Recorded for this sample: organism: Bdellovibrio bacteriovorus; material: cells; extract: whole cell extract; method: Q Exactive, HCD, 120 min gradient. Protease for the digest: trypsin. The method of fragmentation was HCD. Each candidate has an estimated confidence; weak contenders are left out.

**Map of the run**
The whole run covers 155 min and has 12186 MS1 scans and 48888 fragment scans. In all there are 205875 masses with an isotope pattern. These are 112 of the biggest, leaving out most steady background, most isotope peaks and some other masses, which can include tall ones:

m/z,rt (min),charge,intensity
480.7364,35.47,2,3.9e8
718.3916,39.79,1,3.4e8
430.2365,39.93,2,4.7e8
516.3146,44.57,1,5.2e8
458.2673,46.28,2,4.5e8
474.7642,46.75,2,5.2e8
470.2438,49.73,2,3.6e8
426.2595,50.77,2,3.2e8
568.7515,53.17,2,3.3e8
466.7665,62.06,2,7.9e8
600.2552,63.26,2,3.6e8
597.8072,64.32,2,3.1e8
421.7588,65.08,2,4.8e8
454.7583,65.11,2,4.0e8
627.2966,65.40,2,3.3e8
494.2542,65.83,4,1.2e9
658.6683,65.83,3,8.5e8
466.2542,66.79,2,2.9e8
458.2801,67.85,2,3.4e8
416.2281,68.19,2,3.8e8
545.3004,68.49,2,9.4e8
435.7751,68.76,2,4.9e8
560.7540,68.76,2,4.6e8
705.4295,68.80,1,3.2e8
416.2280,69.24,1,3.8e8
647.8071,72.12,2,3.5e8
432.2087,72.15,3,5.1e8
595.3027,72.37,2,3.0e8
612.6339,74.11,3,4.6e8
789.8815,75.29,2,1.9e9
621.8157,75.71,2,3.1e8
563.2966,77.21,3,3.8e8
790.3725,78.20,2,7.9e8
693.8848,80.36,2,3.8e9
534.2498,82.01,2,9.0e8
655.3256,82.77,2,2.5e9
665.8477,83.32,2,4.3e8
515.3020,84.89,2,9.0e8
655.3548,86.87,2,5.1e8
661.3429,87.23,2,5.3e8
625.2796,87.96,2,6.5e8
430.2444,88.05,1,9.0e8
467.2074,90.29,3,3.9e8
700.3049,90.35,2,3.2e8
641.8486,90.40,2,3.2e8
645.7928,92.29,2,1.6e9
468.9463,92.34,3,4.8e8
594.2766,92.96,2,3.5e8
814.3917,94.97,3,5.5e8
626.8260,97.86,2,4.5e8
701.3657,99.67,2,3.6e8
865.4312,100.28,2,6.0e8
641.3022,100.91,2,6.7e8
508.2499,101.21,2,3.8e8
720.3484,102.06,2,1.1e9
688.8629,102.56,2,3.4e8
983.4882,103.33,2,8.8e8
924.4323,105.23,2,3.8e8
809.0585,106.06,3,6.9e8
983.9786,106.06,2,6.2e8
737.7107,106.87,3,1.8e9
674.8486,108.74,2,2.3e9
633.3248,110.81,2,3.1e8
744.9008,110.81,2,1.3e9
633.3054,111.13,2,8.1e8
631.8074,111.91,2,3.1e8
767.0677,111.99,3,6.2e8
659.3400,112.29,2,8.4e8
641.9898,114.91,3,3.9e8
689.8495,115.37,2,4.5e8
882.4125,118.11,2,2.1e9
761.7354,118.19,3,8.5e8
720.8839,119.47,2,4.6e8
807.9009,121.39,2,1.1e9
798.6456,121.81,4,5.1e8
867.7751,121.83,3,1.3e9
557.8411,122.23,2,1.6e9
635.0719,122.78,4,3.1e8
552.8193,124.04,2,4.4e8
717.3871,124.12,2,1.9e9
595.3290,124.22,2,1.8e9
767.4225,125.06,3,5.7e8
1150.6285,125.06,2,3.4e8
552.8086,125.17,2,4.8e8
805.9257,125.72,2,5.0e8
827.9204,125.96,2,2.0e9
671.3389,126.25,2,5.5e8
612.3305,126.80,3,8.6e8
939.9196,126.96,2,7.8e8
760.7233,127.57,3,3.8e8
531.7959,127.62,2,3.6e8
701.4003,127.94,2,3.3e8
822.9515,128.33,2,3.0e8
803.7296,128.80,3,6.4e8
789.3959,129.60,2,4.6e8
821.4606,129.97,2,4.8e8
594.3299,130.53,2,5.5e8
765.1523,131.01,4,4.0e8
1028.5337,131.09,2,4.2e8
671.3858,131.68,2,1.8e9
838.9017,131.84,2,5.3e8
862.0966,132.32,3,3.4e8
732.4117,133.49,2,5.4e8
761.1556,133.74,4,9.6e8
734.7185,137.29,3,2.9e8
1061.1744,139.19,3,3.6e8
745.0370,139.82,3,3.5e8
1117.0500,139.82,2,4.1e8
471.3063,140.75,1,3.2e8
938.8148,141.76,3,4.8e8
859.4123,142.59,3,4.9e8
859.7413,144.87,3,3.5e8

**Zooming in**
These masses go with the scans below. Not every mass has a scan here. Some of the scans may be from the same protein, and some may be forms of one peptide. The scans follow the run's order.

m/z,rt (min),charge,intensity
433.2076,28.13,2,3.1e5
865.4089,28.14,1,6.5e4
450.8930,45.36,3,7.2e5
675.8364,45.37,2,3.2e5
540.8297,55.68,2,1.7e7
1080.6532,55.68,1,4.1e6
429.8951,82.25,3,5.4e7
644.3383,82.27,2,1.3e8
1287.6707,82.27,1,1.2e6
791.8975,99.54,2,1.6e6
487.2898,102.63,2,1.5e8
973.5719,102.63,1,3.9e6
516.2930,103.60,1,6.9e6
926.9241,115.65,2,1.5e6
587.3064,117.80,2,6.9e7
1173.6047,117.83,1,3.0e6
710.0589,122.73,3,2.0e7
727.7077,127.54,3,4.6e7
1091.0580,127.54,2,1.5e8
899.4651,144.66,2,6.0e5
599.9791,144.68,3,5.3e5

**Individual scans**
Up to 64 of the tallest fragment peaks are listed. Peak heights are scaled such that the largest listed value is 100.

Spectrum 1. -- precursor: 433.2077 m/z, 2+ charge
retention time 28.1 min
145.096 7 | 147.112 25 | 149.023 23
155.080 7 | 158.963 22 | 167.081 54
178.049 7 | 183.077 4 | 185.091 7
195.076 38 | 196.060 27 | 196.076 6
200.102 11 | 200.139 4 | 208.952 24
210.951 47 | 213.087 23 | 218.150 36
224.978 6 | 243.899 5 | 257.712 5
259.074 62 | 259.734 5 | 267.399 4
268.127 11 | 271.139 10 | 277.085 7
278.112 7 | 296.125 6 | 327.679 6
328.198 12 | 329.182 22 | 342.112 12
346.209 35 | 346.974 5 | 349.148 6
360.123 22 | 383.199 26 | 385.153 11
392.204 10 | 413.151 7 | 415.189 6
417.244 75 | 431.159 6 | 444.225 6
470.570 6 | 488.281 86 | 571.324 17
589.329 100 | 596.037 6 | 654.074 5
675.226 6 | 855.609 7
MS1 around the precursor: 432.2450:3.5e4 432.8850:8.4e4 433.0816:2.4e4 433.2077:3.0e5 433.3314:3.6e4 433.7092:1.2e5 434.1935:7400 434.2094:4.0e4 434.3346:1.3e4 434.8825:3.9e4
Assignments: 147.112 y1 | 200.102 int. AQ | 200.139 y2-H2O | 213.087 b2-CH4SO | 218.150 y2 | 259.074 b2-H2O | 271.139 int. AAQ | 277.085 b2 | 328.198 y3-H2O | 329.182 y3-NH3 | 346.209 y3 | 360.123 b3-H2O | 417.244 y4 | 431.159 b4-H2O | 488.281 y5 | 571.324 y6-H2O | 589.329 y6
Possible identities:
- EM(ox)TAAQAK, 99%
Protein: Large ribosomal subunit protein uL13 (rplM, Q6MQH5)

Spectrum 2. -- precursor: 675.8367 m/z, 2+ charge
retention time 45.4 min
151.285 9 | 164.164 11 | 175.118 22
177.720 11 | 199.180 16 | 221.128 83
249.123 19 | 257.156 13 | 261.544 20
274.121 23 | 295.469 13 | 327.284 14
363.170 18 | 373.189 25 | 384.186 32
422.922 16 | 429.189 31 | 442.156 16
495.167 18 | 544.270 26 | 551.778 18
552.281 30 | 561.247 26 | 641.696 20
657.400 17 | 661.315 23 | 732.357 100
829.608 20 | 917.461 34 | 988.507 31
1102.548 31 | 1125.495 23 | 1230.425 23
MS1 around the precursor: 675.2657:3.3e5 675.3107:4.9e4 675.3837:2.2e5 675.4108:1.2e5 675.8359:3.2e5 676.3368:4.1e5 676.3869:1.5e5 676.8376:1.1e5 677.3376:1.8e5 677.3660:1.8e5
Assignments: 175.118 y1 | 221.128 a2 | 249.123 b2 | 363.170 b3 | 551.778 y9 2+ | 661.315 y5 | 732.357 y6 | 917.461 y7 | 988.507 y8 | 1102.548 y9
Possible identities:
- TFNAK(cam)AEEVER, 90%
Protein: Large ribosomal subunit protein uL13 (rplM, Q6MQH5)

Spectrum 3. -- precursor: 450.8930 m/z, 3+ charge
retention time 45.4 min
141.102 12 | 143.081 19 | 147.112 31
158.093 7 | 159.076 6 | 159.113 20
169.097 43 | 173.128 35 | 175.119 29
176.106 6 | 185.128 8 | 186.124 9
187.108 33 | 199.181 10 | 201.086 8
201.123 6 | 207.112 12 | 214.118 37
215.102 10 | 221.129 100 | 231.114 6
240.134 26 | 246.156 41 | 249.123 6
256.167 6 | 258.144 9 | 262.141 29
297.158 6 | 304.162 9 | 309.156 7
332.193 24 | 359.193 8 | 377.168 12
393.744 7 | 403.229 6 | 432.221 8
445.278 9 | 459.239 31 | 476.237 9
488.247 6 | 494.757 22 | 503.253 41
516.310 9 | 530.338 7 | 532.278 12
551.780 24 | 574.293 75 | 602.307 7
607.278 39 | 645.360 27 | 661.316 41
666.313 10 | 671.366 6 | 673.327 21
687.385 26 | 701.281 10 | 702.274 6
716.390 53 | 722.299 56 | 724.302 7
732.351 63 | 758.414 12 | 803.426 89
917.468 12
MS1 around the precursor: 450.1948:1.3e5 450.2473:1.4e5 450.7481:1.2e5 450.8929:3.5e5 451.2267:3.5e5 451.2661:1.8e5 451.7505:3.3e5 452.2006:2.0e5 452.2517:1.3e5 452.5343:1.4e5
The same neutral mass as scan 2, at another charge and at about the same time. Shared peaks include scan 2's b2, y1, y5, y6, y7 and y9 2+.
Assignments: 158.093 y1-NH3 | 175.119 y1 | 221.129 a2 | 231.114 b2-H2O | 249.123 b2 | 304.162 y2 | 403.229 y3 | 459.239 y7 2+ | 494.757 y8 2+ | 532.278 y4 | 551.780 y9 2+ | 661.316 y5 | 673.327 b6-NH3 | 732.351 y6 | 917.468 y7
Possible identities:
- TFNAK(cam)AEEVER, 90%
Protein: Large ribosomal subunit protein uL13 (rplM, Q6MQH5)

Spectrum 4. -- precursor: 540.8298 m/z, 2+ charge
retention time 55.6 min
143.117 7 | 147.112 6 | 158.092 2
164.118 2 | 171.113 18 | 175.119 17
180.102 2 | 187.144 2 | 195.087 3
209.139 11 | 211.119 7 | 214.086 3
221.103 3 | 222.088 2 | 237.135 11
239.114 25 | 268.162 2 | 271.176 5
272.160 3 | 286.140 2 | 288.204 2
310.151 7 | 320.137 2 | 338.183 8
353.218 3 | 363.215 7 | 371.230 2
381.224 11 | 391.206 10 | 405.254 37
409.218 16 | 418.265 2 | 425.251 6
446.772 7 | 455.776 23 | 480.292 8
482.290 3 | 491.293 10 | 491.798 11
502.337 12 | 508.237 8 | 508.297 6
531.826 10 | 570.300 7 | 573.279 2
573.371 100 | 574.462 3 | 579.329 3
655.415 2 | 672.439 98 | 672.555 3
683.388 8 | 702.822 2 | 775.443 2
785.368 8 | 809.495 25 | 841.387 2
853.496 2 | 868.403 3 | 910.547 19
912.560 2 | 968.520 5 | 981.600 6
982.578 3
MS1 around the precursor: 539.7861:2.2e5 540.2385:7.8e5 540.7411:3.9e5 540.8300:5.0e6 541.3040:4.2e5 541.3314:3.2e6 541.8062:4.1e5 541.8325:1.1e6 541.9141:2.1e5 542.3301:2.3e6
Assignments: 143.117 a2 | 158.092 y1-NH3 | 171.113 b2 | 175.119 y1 | 209.139 int. HV-CO | 211.119 int. TH-CO | 221.103 int. TH-H2O | 237.135 int. HV | 239.114 int. TH | 271.176 y2-NH3 | 272.160 b3 | 288.204 y2 | 310.151 int. ATH | 338.183 int. THV | 381.224 a4 | 391.206 b4-H2O | 405.254 y7 2+ | 409.218 b4 | 446.772 y8-H2O 2+ | 455.776 y8 2+ | 482.290 y9-H2O 2+ | 491.293 y9 2+ | 491.798 y9 2+ iso1 | 502.337 y4 | 531.826 precursor-H2O 2+ | 573.371 y5 | 579.329 b6 | 655.415 y6-NH3 | 672.439 y6 | 775.443 b8-H2O | 809.495 y7 | 910.547 y8
Possible identities:
- VATHVATILR, 99%
Protein: Large ribosomal subunit protein uL13 (rplM, Q6MQH5)

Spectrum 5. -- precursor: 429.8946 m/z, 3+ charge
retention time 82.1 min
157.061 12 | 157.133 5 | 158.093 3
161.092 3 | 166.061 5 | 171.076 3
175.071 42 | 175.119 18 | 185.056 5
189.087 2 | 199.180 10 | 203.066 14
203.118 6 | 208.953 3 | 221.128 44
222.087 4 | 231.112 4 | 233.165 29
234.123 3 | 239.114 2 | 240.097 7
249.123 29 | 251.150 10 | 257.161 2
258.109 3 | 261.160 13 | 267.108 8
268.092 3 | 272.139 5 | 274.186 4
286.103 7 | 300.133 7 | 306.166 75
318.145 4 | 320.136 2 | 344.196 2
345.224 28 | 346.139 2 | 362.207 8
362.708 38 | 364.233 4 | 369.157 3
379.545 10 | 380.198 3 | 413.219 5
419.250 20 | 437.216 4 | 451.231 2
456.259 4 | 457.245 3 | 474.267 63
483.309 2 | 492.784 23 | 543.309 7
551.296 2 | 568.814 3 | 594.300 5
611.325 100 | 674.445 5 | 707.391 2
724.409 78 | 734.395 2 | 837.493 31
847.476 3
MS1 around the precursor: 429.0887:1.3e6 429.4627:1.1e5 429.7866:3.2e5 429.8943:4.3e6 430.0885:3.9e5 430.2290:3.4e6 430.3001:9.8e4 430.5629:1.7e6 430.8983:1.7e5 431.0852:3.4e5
Assignments: 158.093 y1-NH3 | 161.092 int. ST-CO | 171.076 int. ST-H2O | 175.071 a2 | 175.119 y1 | 185.056 b2-H2O | 189.087 int. ST | 203.066 b2 | 221.128 int. TF-CO | 231.112 int. TF-H2O | 233.165 int. FI-CO | 239.114 int. HE-CO | 249.123 int. TF | 251.150 int. IH | 257.161 y2-NH3 | 261.160 int. FI | 267.108 int. HE | 274.186 y2 | 286.103 b3-H2O | 306.166 y5 2+ | 344.196 int. TFI-H2O | 345.224 y3 | 362.207 int. TFI | 362.708 y6 2+ | 364.233 int. IIH | 419.250 y7 2+ | 437.216 int. HEAV | 451.231 int. IHEA | 456.259 y4-H2O | 457.245 y4-NH3 | 474.267 y4 | 492.784 y8 2+ | 543.309 y9 2+ | 594.300 y5-NH3 | 611.325 y5 | 724.409 y6 | 837.493 y7
Possible identities:
- DSTFIIHEAVR, 99%
Protein: Large ribosomal subunit protein uL13 (rplM, Q6MQH5)

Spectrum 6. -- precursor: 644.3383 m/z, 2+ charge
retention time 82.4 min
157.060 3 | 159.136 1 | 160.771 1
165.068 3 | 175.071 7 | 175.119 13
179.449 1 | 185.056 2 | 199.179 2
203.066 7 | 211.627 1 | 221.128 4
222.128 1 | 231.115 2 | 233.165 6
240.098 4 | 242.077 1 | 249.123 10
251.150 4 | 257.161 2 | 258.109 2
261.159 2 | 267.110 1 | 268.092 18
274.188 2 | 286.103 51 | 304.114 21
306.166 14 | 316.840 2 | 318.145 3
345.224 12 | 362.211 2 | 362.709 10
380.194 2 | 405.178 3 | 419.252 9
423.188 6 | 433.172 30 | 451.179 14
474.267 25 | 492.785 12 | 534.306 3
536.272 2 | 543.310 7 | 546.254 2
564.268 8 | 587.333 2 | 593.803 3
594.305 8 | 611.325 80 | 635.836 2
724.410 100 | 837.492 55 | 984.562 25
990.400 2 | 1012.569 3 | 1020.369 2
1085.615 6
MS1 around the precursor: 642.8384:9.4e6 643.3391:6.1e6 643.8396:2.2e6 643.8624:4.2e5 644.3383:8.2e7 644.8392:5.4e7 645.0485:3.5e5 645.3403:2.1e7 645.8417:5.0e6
The same neutral mass as scan 5, at another charge and at about the same time. The peaks in common include that scan's y5, y5 2+, y6, y6 2+, y7, y7 2+, y8 2+ and y9 2+.
Assignments: 175.071 a2 | 175.119 y1 | 185.056 b2-H2O | 203.066 b2 | 221.128 int. TF-CO | 231.115 int. TF-H2O | 233.165 int. FI-CO | 249.123 int. TF | 251.150 int. IH | 257.161 y2-NH3 | 261.159 int. FI | 267.110 int. HE | 274.188 y2 | 286.103 b3-H2O | 304.114 b3 | 306.166 y5 2+ | 345.224 y3 | 362.709 y6 2+ | 380.194 int. IHE | 419.252 y7 2+ | 423.188 a4 | 433.172 b4-H2O | 451.179 b4 | 474.267 y4 | 492.785 y8 2+ | 534.306 y9-H2O 2+ | 536.272 a5 | 543.310 y9 2+ | 546.254 b5-H2O | 564.268 b5 | 594.305 y5-NH3 | 611.325 y5 | 724.410 y6 | 837.492 y7 | 984.562 y8 | 1085.615 y9
Possible identities:
- DSTFIIHEAVR, 99%
Protein: Large ribosomal subunit protein uL13 (rplM, Q6MQH5)

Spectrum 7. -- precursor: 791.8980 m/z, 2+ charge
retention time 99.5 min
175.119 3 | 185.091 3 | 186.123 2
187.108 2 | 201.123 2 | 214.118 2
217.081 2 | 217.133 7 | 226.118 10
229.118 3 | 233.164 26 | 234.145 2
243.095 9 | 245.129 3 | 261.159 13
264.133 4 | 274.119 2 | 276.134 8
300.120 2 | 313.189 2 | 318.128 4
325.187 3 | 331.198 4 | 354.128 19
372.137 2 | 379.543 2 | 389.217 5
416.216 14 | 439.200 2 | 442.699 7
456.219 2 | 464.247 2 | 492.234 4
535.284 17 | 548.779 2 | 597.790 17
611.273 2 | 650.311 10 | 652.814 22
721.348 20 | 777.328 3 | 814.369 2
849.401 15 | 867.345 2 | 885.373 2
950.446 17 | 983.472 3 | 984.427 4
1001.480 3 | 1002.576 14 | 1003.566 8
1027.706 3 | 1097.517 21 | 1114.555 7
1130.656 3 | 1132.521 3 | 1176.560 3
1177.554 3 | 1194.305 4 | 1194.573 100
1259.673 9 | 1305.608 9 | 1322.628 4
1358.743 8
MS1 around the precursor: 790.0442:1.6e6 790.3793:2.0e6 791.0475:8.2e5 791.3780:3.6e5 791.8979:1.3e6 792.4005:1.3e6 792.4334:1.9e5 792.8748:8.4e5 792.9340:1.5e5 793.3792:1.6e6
Assignments: 175.119 y1 | 217.133 int. PF-CO | 226.118 int. QP | 233.164 a2 | 245.129 int. PF | 261.159 b2 | 276.134 int. FQ | 389.217 b3 | 464.247 y4 | 535.284 y5 | 597.790 y11 2+ | 650.311 y6 | 652.814 y12-H2O 2+ | 721.348 y7 | 849.401 y8 | 950.446 y9 | 1097.517 y10 | 1176.560 y11-H2O | 1177.554 y11-NH3 | 1194.573 y11 | 1305.608 y12-NH3 | 1322.628 y12
Possible identities:
- LFQPFTQADATSTR, 99%
Protein: histidine kinase (Bd1828, Q6MM20)

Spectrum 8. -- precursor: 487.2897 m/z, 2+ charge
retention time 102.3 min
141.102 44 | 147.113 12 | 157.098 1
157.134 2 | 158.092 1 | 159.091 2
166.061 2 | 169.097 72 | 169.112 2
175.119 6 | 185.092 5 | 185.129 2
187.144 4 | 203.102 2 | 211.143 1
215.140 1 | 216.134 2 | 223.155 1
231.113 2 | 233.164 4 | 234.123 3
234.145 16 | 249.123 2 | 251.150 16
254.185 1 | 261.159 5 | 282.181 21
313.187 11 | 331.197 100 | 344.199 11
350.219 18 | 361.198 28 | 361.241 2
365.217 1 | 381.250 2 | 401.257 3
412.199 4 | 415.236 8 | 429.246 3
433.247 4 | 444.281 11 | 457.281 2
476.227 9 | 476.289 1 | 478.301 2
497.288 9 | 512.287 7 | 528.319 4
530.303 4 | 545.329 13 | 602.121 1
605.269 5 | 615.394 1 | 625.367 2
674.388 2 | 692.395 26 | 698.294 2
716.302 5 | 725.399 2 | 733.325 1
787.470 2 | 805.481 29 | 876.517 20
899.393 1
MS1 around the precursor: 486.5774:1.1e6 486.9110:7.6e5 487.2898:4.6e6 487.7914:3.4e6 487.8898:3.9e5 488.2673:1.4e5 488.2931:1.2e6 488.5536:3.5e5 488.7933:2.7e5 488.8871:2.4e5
Assignments: 141.102 a2 | 147.113 y1 | 157.098 int. PS-CO | 157.134 int. AL-CO | 169.097 b2 | 185.092 int. PS | 185.129 int. AL | 187.144 int. TL-CO | 211.143 int. LP | 215.140 int. TL | 216.134 y2-H2O | 231.113 int. FT-H2O | 233.164 int. LF-CO | 234.145 y2 | 249.123 int. FT | 254.185 a3 | 261.159 int. LF | 282.181 b3 | 313.187 y3-H2O | 331.197 y3 | 401.257 a4 | 429.246 b4 | 433.247 int. ALFT | 444.281 y4 | 512.287 b5-H2O | 545.329 y5 | 625.367 b6-H2O | 674.388 y6-H2O | 692.395 y6 | 787.470 y7-H2O | 805.481 y7 | 876.517 y8
Possible identities:
- PALFTLPSK, 99%
Protein: Large ribosomal subunit protein uL13 (rplM, Q6MQH5)

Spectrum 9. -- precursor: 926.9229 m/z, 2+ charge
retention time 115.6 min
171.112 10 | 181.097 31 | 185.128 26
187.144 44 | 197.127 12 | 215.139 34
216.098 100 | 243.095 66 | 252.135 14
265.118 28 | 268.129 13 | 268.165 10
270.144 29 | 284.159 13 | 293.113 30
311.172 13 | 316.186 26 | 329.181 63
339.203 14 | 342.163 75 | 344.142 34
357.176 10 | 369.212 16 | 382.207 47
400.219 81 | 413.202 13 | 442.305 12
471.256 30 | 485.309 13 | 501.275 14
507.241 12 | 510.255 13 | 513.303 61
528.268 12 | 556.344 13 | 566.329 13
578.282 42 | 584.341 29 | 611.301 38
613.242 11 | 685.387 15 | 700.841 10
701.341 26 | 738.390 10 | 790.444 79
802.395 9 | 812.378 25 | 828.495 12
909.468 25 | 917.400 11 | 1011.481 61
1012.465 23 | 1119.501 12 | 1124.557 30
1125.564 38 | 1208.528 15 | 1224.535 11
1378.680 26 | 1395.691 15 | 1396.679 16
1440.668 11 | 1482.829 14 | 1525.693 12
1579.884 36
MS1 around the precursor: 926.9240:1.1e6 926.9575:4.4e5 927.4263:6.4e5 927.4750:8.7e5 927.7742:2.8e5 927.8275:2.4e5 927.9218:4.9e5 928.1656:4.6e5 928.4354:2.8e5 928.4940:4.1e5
Assignments: none
Possible identities: none found

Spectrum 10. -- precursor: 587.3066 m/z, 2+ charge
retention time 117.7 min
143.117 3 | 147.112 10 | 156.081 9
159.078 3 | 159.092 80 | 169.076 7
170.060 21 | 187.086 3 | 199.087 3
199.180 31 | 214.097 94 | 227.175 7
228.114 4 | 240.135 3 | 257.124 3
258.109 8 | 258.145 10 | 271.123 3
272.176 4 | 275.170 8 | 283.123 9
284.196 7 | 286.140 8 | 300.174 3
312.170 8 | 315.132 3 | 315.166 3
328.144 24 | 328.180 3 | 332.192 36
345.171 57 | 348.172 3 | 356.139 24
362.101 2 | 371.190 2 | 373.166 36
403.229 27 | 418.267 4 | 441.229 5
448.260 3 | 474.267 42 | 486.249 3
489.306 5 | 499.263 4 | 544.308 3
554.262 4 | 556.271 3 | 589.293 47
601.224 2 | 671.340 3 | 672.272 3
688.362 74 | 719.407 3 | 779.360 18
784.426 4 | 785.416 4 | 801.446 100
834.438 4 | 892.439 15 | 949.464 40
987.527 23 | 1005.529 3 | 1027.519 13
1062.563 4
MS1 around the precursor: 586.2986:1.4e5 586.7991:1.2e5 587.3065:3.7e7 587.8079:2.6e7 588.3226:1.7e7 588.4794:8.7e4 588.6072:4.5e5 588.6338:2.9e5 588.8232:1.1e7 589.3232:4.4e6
Assignments: 147.112 y1 | 159.092 imm. W | 257.124 int. AGQ | 258.109 int. DAA | 258.145 y2-NH3 | 275.170 y2 | 286.140 int. VDA | 315.132 int. DAAG | 315.166 y3-NH3 | 332.192 y3 | 345.171 a2 | 373.166 b2 | 403.229 y4 | 474.267 y5 | 486.249 b3 | 589.293 y6 | 671.340 y7-NH3 | 688.362 y7 | 784.426 y8-NH3 | 801.446 y8 | 987.527 y9
Possible identities:
- WWIVDAAGQK, 99%
Protein: Large ribosomal subunit protein uL13 (rplM, Q6MQH5)

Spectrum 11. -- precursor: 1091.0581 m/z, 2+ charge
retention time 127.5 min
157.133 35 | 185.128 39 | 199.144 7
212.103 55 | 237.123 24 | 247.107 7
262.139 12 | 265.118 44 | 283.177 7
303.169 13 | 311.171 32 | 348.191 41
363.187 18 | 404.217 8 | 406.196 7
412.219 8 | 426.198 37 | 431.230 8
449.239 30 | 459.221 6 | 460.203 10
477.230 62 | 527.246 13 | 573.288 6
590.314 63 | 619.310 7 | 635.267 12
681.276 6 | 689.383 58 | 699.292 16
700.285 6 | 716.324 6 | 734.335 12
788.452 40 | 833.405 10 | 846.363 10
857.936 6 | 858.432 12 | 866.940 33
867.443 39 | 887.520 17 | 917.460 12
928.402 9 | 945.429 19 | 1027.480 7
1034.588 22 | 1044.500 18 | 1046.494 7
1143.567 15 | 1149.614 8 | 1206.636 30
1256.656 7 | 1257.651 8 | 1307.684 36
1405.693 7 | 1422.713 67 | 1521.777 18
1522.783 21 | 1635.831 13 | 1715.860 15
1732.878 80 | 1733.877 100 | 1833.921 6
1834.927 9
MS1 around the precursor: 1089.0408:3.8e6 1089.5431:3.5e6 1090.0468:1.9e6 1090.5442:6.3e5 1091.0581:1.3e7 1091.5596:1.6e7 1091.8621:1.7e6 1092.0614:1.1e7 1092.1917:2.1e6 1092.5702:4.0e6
Assignments: 157.133 a2 | 185.128 b2 | 199.144 int. VV | 212.103 int. PN | 237.123 int. YT-CO | 247.107 int. YT-H2O | 262.139 y2 | 265.118 int. YT | 311.171 int. PNV | 348.191 b3 | 363.187 y3 | 412.219 int. TPNV | 426.198 int. PNVD | 431.230 b4-H2O | 449.239 b4 | 459.221 y4-H2O | 460.203 y4-NH3 | 477.230 y4 | 527.246 int. PNVDT | 573.288 y5-NH3 | 590.314 y5 | 689.383 y6 | 788.452 y7 | 857.936 y16-H2O 2+ | 858.432 y16-NH3 2+ | 866.940 y16 2+ | 867.443 y16 2+ iso1 | 887.520 y8 | 917.460 y17 2+ | 1034.588 y9 | 1149.614 y10 | 1206.636 y11 | 1307.684 y12 | 1405.693 y13-NH3 | 1422.713 y13 | 1521.777 y14 | 1522.783 y14 iso1 | 1635.831 y15 | 1715.860 y16-NH3 | 1732.878 y16 | 1733.877 y16 iso1 | 1833.921 y17 | 1834.927 y17 iso1
Possible identities:
- AIYTPNVDTGDFVVVINTDK, 99%
Protein: Large ribosomal subunit protein uL13 (rplM, Q6MQH5)

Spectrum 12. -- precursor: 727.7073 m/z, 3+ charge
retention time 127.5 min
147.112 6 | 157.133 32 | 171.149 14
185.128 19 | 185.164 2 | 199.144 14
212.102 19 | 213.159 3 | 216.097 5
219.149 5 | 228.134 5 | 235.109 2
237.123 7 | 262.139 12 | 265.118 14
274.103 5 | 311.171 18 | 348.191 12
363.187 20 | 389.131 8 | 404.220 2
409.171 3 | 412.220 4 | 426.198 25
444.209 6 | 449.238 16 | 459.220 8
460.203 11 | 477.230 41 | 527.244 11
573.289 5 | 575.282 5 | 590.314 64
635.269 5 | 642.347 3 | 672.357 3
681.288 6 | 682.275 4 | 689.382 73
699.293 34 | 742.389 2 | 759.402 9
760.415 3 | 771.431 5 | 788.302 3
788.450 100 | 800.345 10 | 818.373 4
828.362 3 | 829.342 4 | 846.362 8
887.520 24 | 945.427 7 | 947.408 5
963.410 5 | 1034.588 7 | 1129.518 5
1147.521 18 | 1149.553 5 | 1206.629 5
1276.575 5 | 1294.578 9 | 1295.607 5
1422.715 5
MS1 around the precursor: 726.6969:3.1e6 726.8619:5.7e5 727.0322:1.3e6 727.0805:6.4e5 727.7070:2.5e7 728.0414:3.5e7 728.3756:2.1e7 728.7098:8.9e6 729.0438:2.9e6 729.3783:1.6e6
The same neutral mass as scan 11, in a different charge state and at about the same time. Recurring here: that scan's y4, y5, y6, y7, y8, y9, y11 and y13.
Assignments: 147.112 y1 | 157.133 a2 | 171.149 int. VV-CO | 185.128 b2 | 185.164 int. VI-CO | 199.144 int. VV | 212.102 int. PN | 213.159 int. VI | 216.097 int. NT | 228.134 int. IN | 237.123 int. YT-CO | 262.139 y2 | 265.118 int. YT | 274.103 int. DTG | 311.171 int. PNV | 348.191 b3 | 363.187 y3 | 389.131 int. DTGD | 412.220 int. TPNV | 426.198 int. PNVD | 444.209 int. INTD | 449.238 b4 | 459.220 y4-H2O | 460.203 y4-NH3 | 477.230 y4 | 527.244 int. PNVDT | 573.289 y5-NH3 | 590.314 y5 | 672.357 y6-NH3 | 689.382 y6 | 759.402 b7 | 771.431 y7-NH3 | 788.450 y7 | 887.520 y8 | 1034.588 y9 | 1129.518 b11-H2O | 1147.521 b11 | 1206.629 y11 | 1276.575 b12-H2O | 1422.715 y13
Possible identities:
- AIYTPNVDTGDFVVVINTDK, 99%
Protein: Large ribosomal subunit protein uL13 (rplM, Q6MQH5)

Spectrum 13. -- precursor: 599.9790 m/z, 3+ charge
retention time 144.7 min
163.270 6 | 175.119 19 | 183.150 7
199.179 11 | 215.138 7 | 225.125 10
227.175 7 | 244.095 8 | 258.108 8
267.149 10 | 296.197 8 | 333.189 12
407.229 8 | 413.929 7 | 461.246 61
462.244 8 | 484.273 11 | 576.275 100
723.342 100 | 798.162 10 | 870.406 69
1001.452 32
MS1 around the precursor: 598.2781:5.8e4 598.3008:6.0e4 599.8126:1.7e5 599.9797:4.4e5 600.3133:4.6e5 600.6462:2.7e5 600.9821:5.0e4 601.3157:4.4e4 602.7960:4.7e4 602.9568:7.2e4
Assignments: 175.119 y1 | 199.179 a2 | 215.138 int. LT | 227.175 b2 | 244.095 int. DQ | 258.108 int. QE | 333.189 y3 | 461.246 y4 | 484.273 b4 | 576.275 y5 | 723.342 y6 | 870.406 y7 | 1001.452 y8
Possible identities:
- LLQEVLTMFFDQASR, 99%
Protein: histidine kinase (Bd1828, Q6MM20)

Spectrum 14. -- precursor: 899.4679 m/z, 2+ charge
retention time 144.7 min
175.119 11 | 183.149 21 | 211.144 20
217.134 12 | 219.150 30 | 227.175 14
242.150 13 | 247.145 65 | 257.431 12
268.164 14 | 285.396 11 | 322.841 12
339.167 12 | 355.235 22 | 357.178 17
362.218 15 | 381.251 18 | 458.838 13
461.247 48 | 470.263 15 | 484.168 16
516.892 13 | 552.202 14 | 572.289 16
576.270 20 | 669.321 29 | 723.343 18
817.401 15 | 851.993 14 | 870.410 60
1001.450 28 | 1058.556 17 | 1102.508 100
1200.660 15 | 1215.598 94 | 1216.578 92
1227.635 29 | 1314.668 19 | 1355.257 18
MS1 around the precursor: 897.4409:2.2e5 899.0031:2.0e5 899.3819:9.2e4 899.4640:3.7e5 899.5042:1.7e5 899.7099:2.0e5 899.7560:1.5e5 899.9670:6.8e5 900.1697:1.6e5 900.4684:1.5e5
The same neutral mass as scan 13, at another charge and at about the same time. Shared peaks include that scan's b2, y1, y4, y5, y6, y7 and y8.
Assignments: 175.119 y1 | 227.175 b2 | 242.150 int. LQ | 339.167 int. QEV-H2O | 355.235 b3 | 357.178 int. QEV | 461.247 y4 | 470.263 int. LQEV | 576.270 y5 | 723.343 y6 | 870.410 y7 | 1001.450 y8 | 1058.556 b9-NH3 | 1102.508 y9 | 1215.598 y10 | 1314.668 y11
Possible identities:
- LLQEVLTMFFDQASR, 99%
Protein: histidine kinase (Bd1828, Q6MM20)

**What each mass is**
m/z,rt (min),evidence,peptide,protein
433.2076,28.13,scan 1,EM(ox)TAAQAK,rplM
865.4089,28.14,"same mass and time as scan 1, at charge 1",EM(ox)TAAQAK,rplM
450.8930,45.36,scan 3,TFNAK(cam)AEEVER,rplM
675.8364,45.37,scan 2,TFNAK(cam)AEEVER,rplM
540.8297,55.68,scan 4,VATHVATILR,rplM
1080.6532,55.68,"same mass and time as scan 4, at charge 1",VATHVATILR,rplM
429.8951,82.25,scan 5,DSTFIIHEAVR,rplM
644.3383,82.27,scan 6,DSTFIIHEAVR,rplM
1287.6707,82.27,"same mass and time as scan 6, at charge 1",DSTFIIHEAVR,rplM
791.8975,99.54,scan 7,LFQPFTQADATSTR,histidine kinase (Q6MM20)
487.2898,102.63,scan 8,PALFTLPSK,rplM
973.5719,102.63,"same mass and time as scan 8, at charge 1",PALFTLPSK,rplM
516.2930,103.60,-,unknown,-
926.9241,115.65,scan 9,unknown,-
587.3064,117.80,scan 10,WWIVDAAGQK,rplM
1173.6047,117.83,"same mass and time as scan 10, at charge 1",WWIVDAAGQK,rplM
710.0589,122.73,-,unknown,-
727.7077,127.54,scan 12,AIYTPNVDTGDFVVVINTDK,rplM
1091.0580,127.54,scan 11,AIYTPNVDTGDFVVVINTDK,rplM
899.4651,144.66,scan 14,LLQEVLTMFFDQASR,histidine kinase (Q6MM20)
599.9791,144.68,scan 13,LLQEVLTMFFDQASR,histidine kinase (Q6MM20)

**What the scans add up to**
- Scans 1, 2, 3, 4, 5, 6, 8, 10, 11 and 12: 7 peptides of Large ribosomal subunit protein uL13 (rplM, Q6MQH5). These scans cover residues 3-13, 15-24, 28-37, 42-61, 86-93, 96-106 and 137-145 of its 146 residues.
- Scans 7, 13 and 14: 2 peptides of histidine kinase (Bd1828, Q6MM20). These scans cover residues 428-442 and 521-534 of its 720 residues.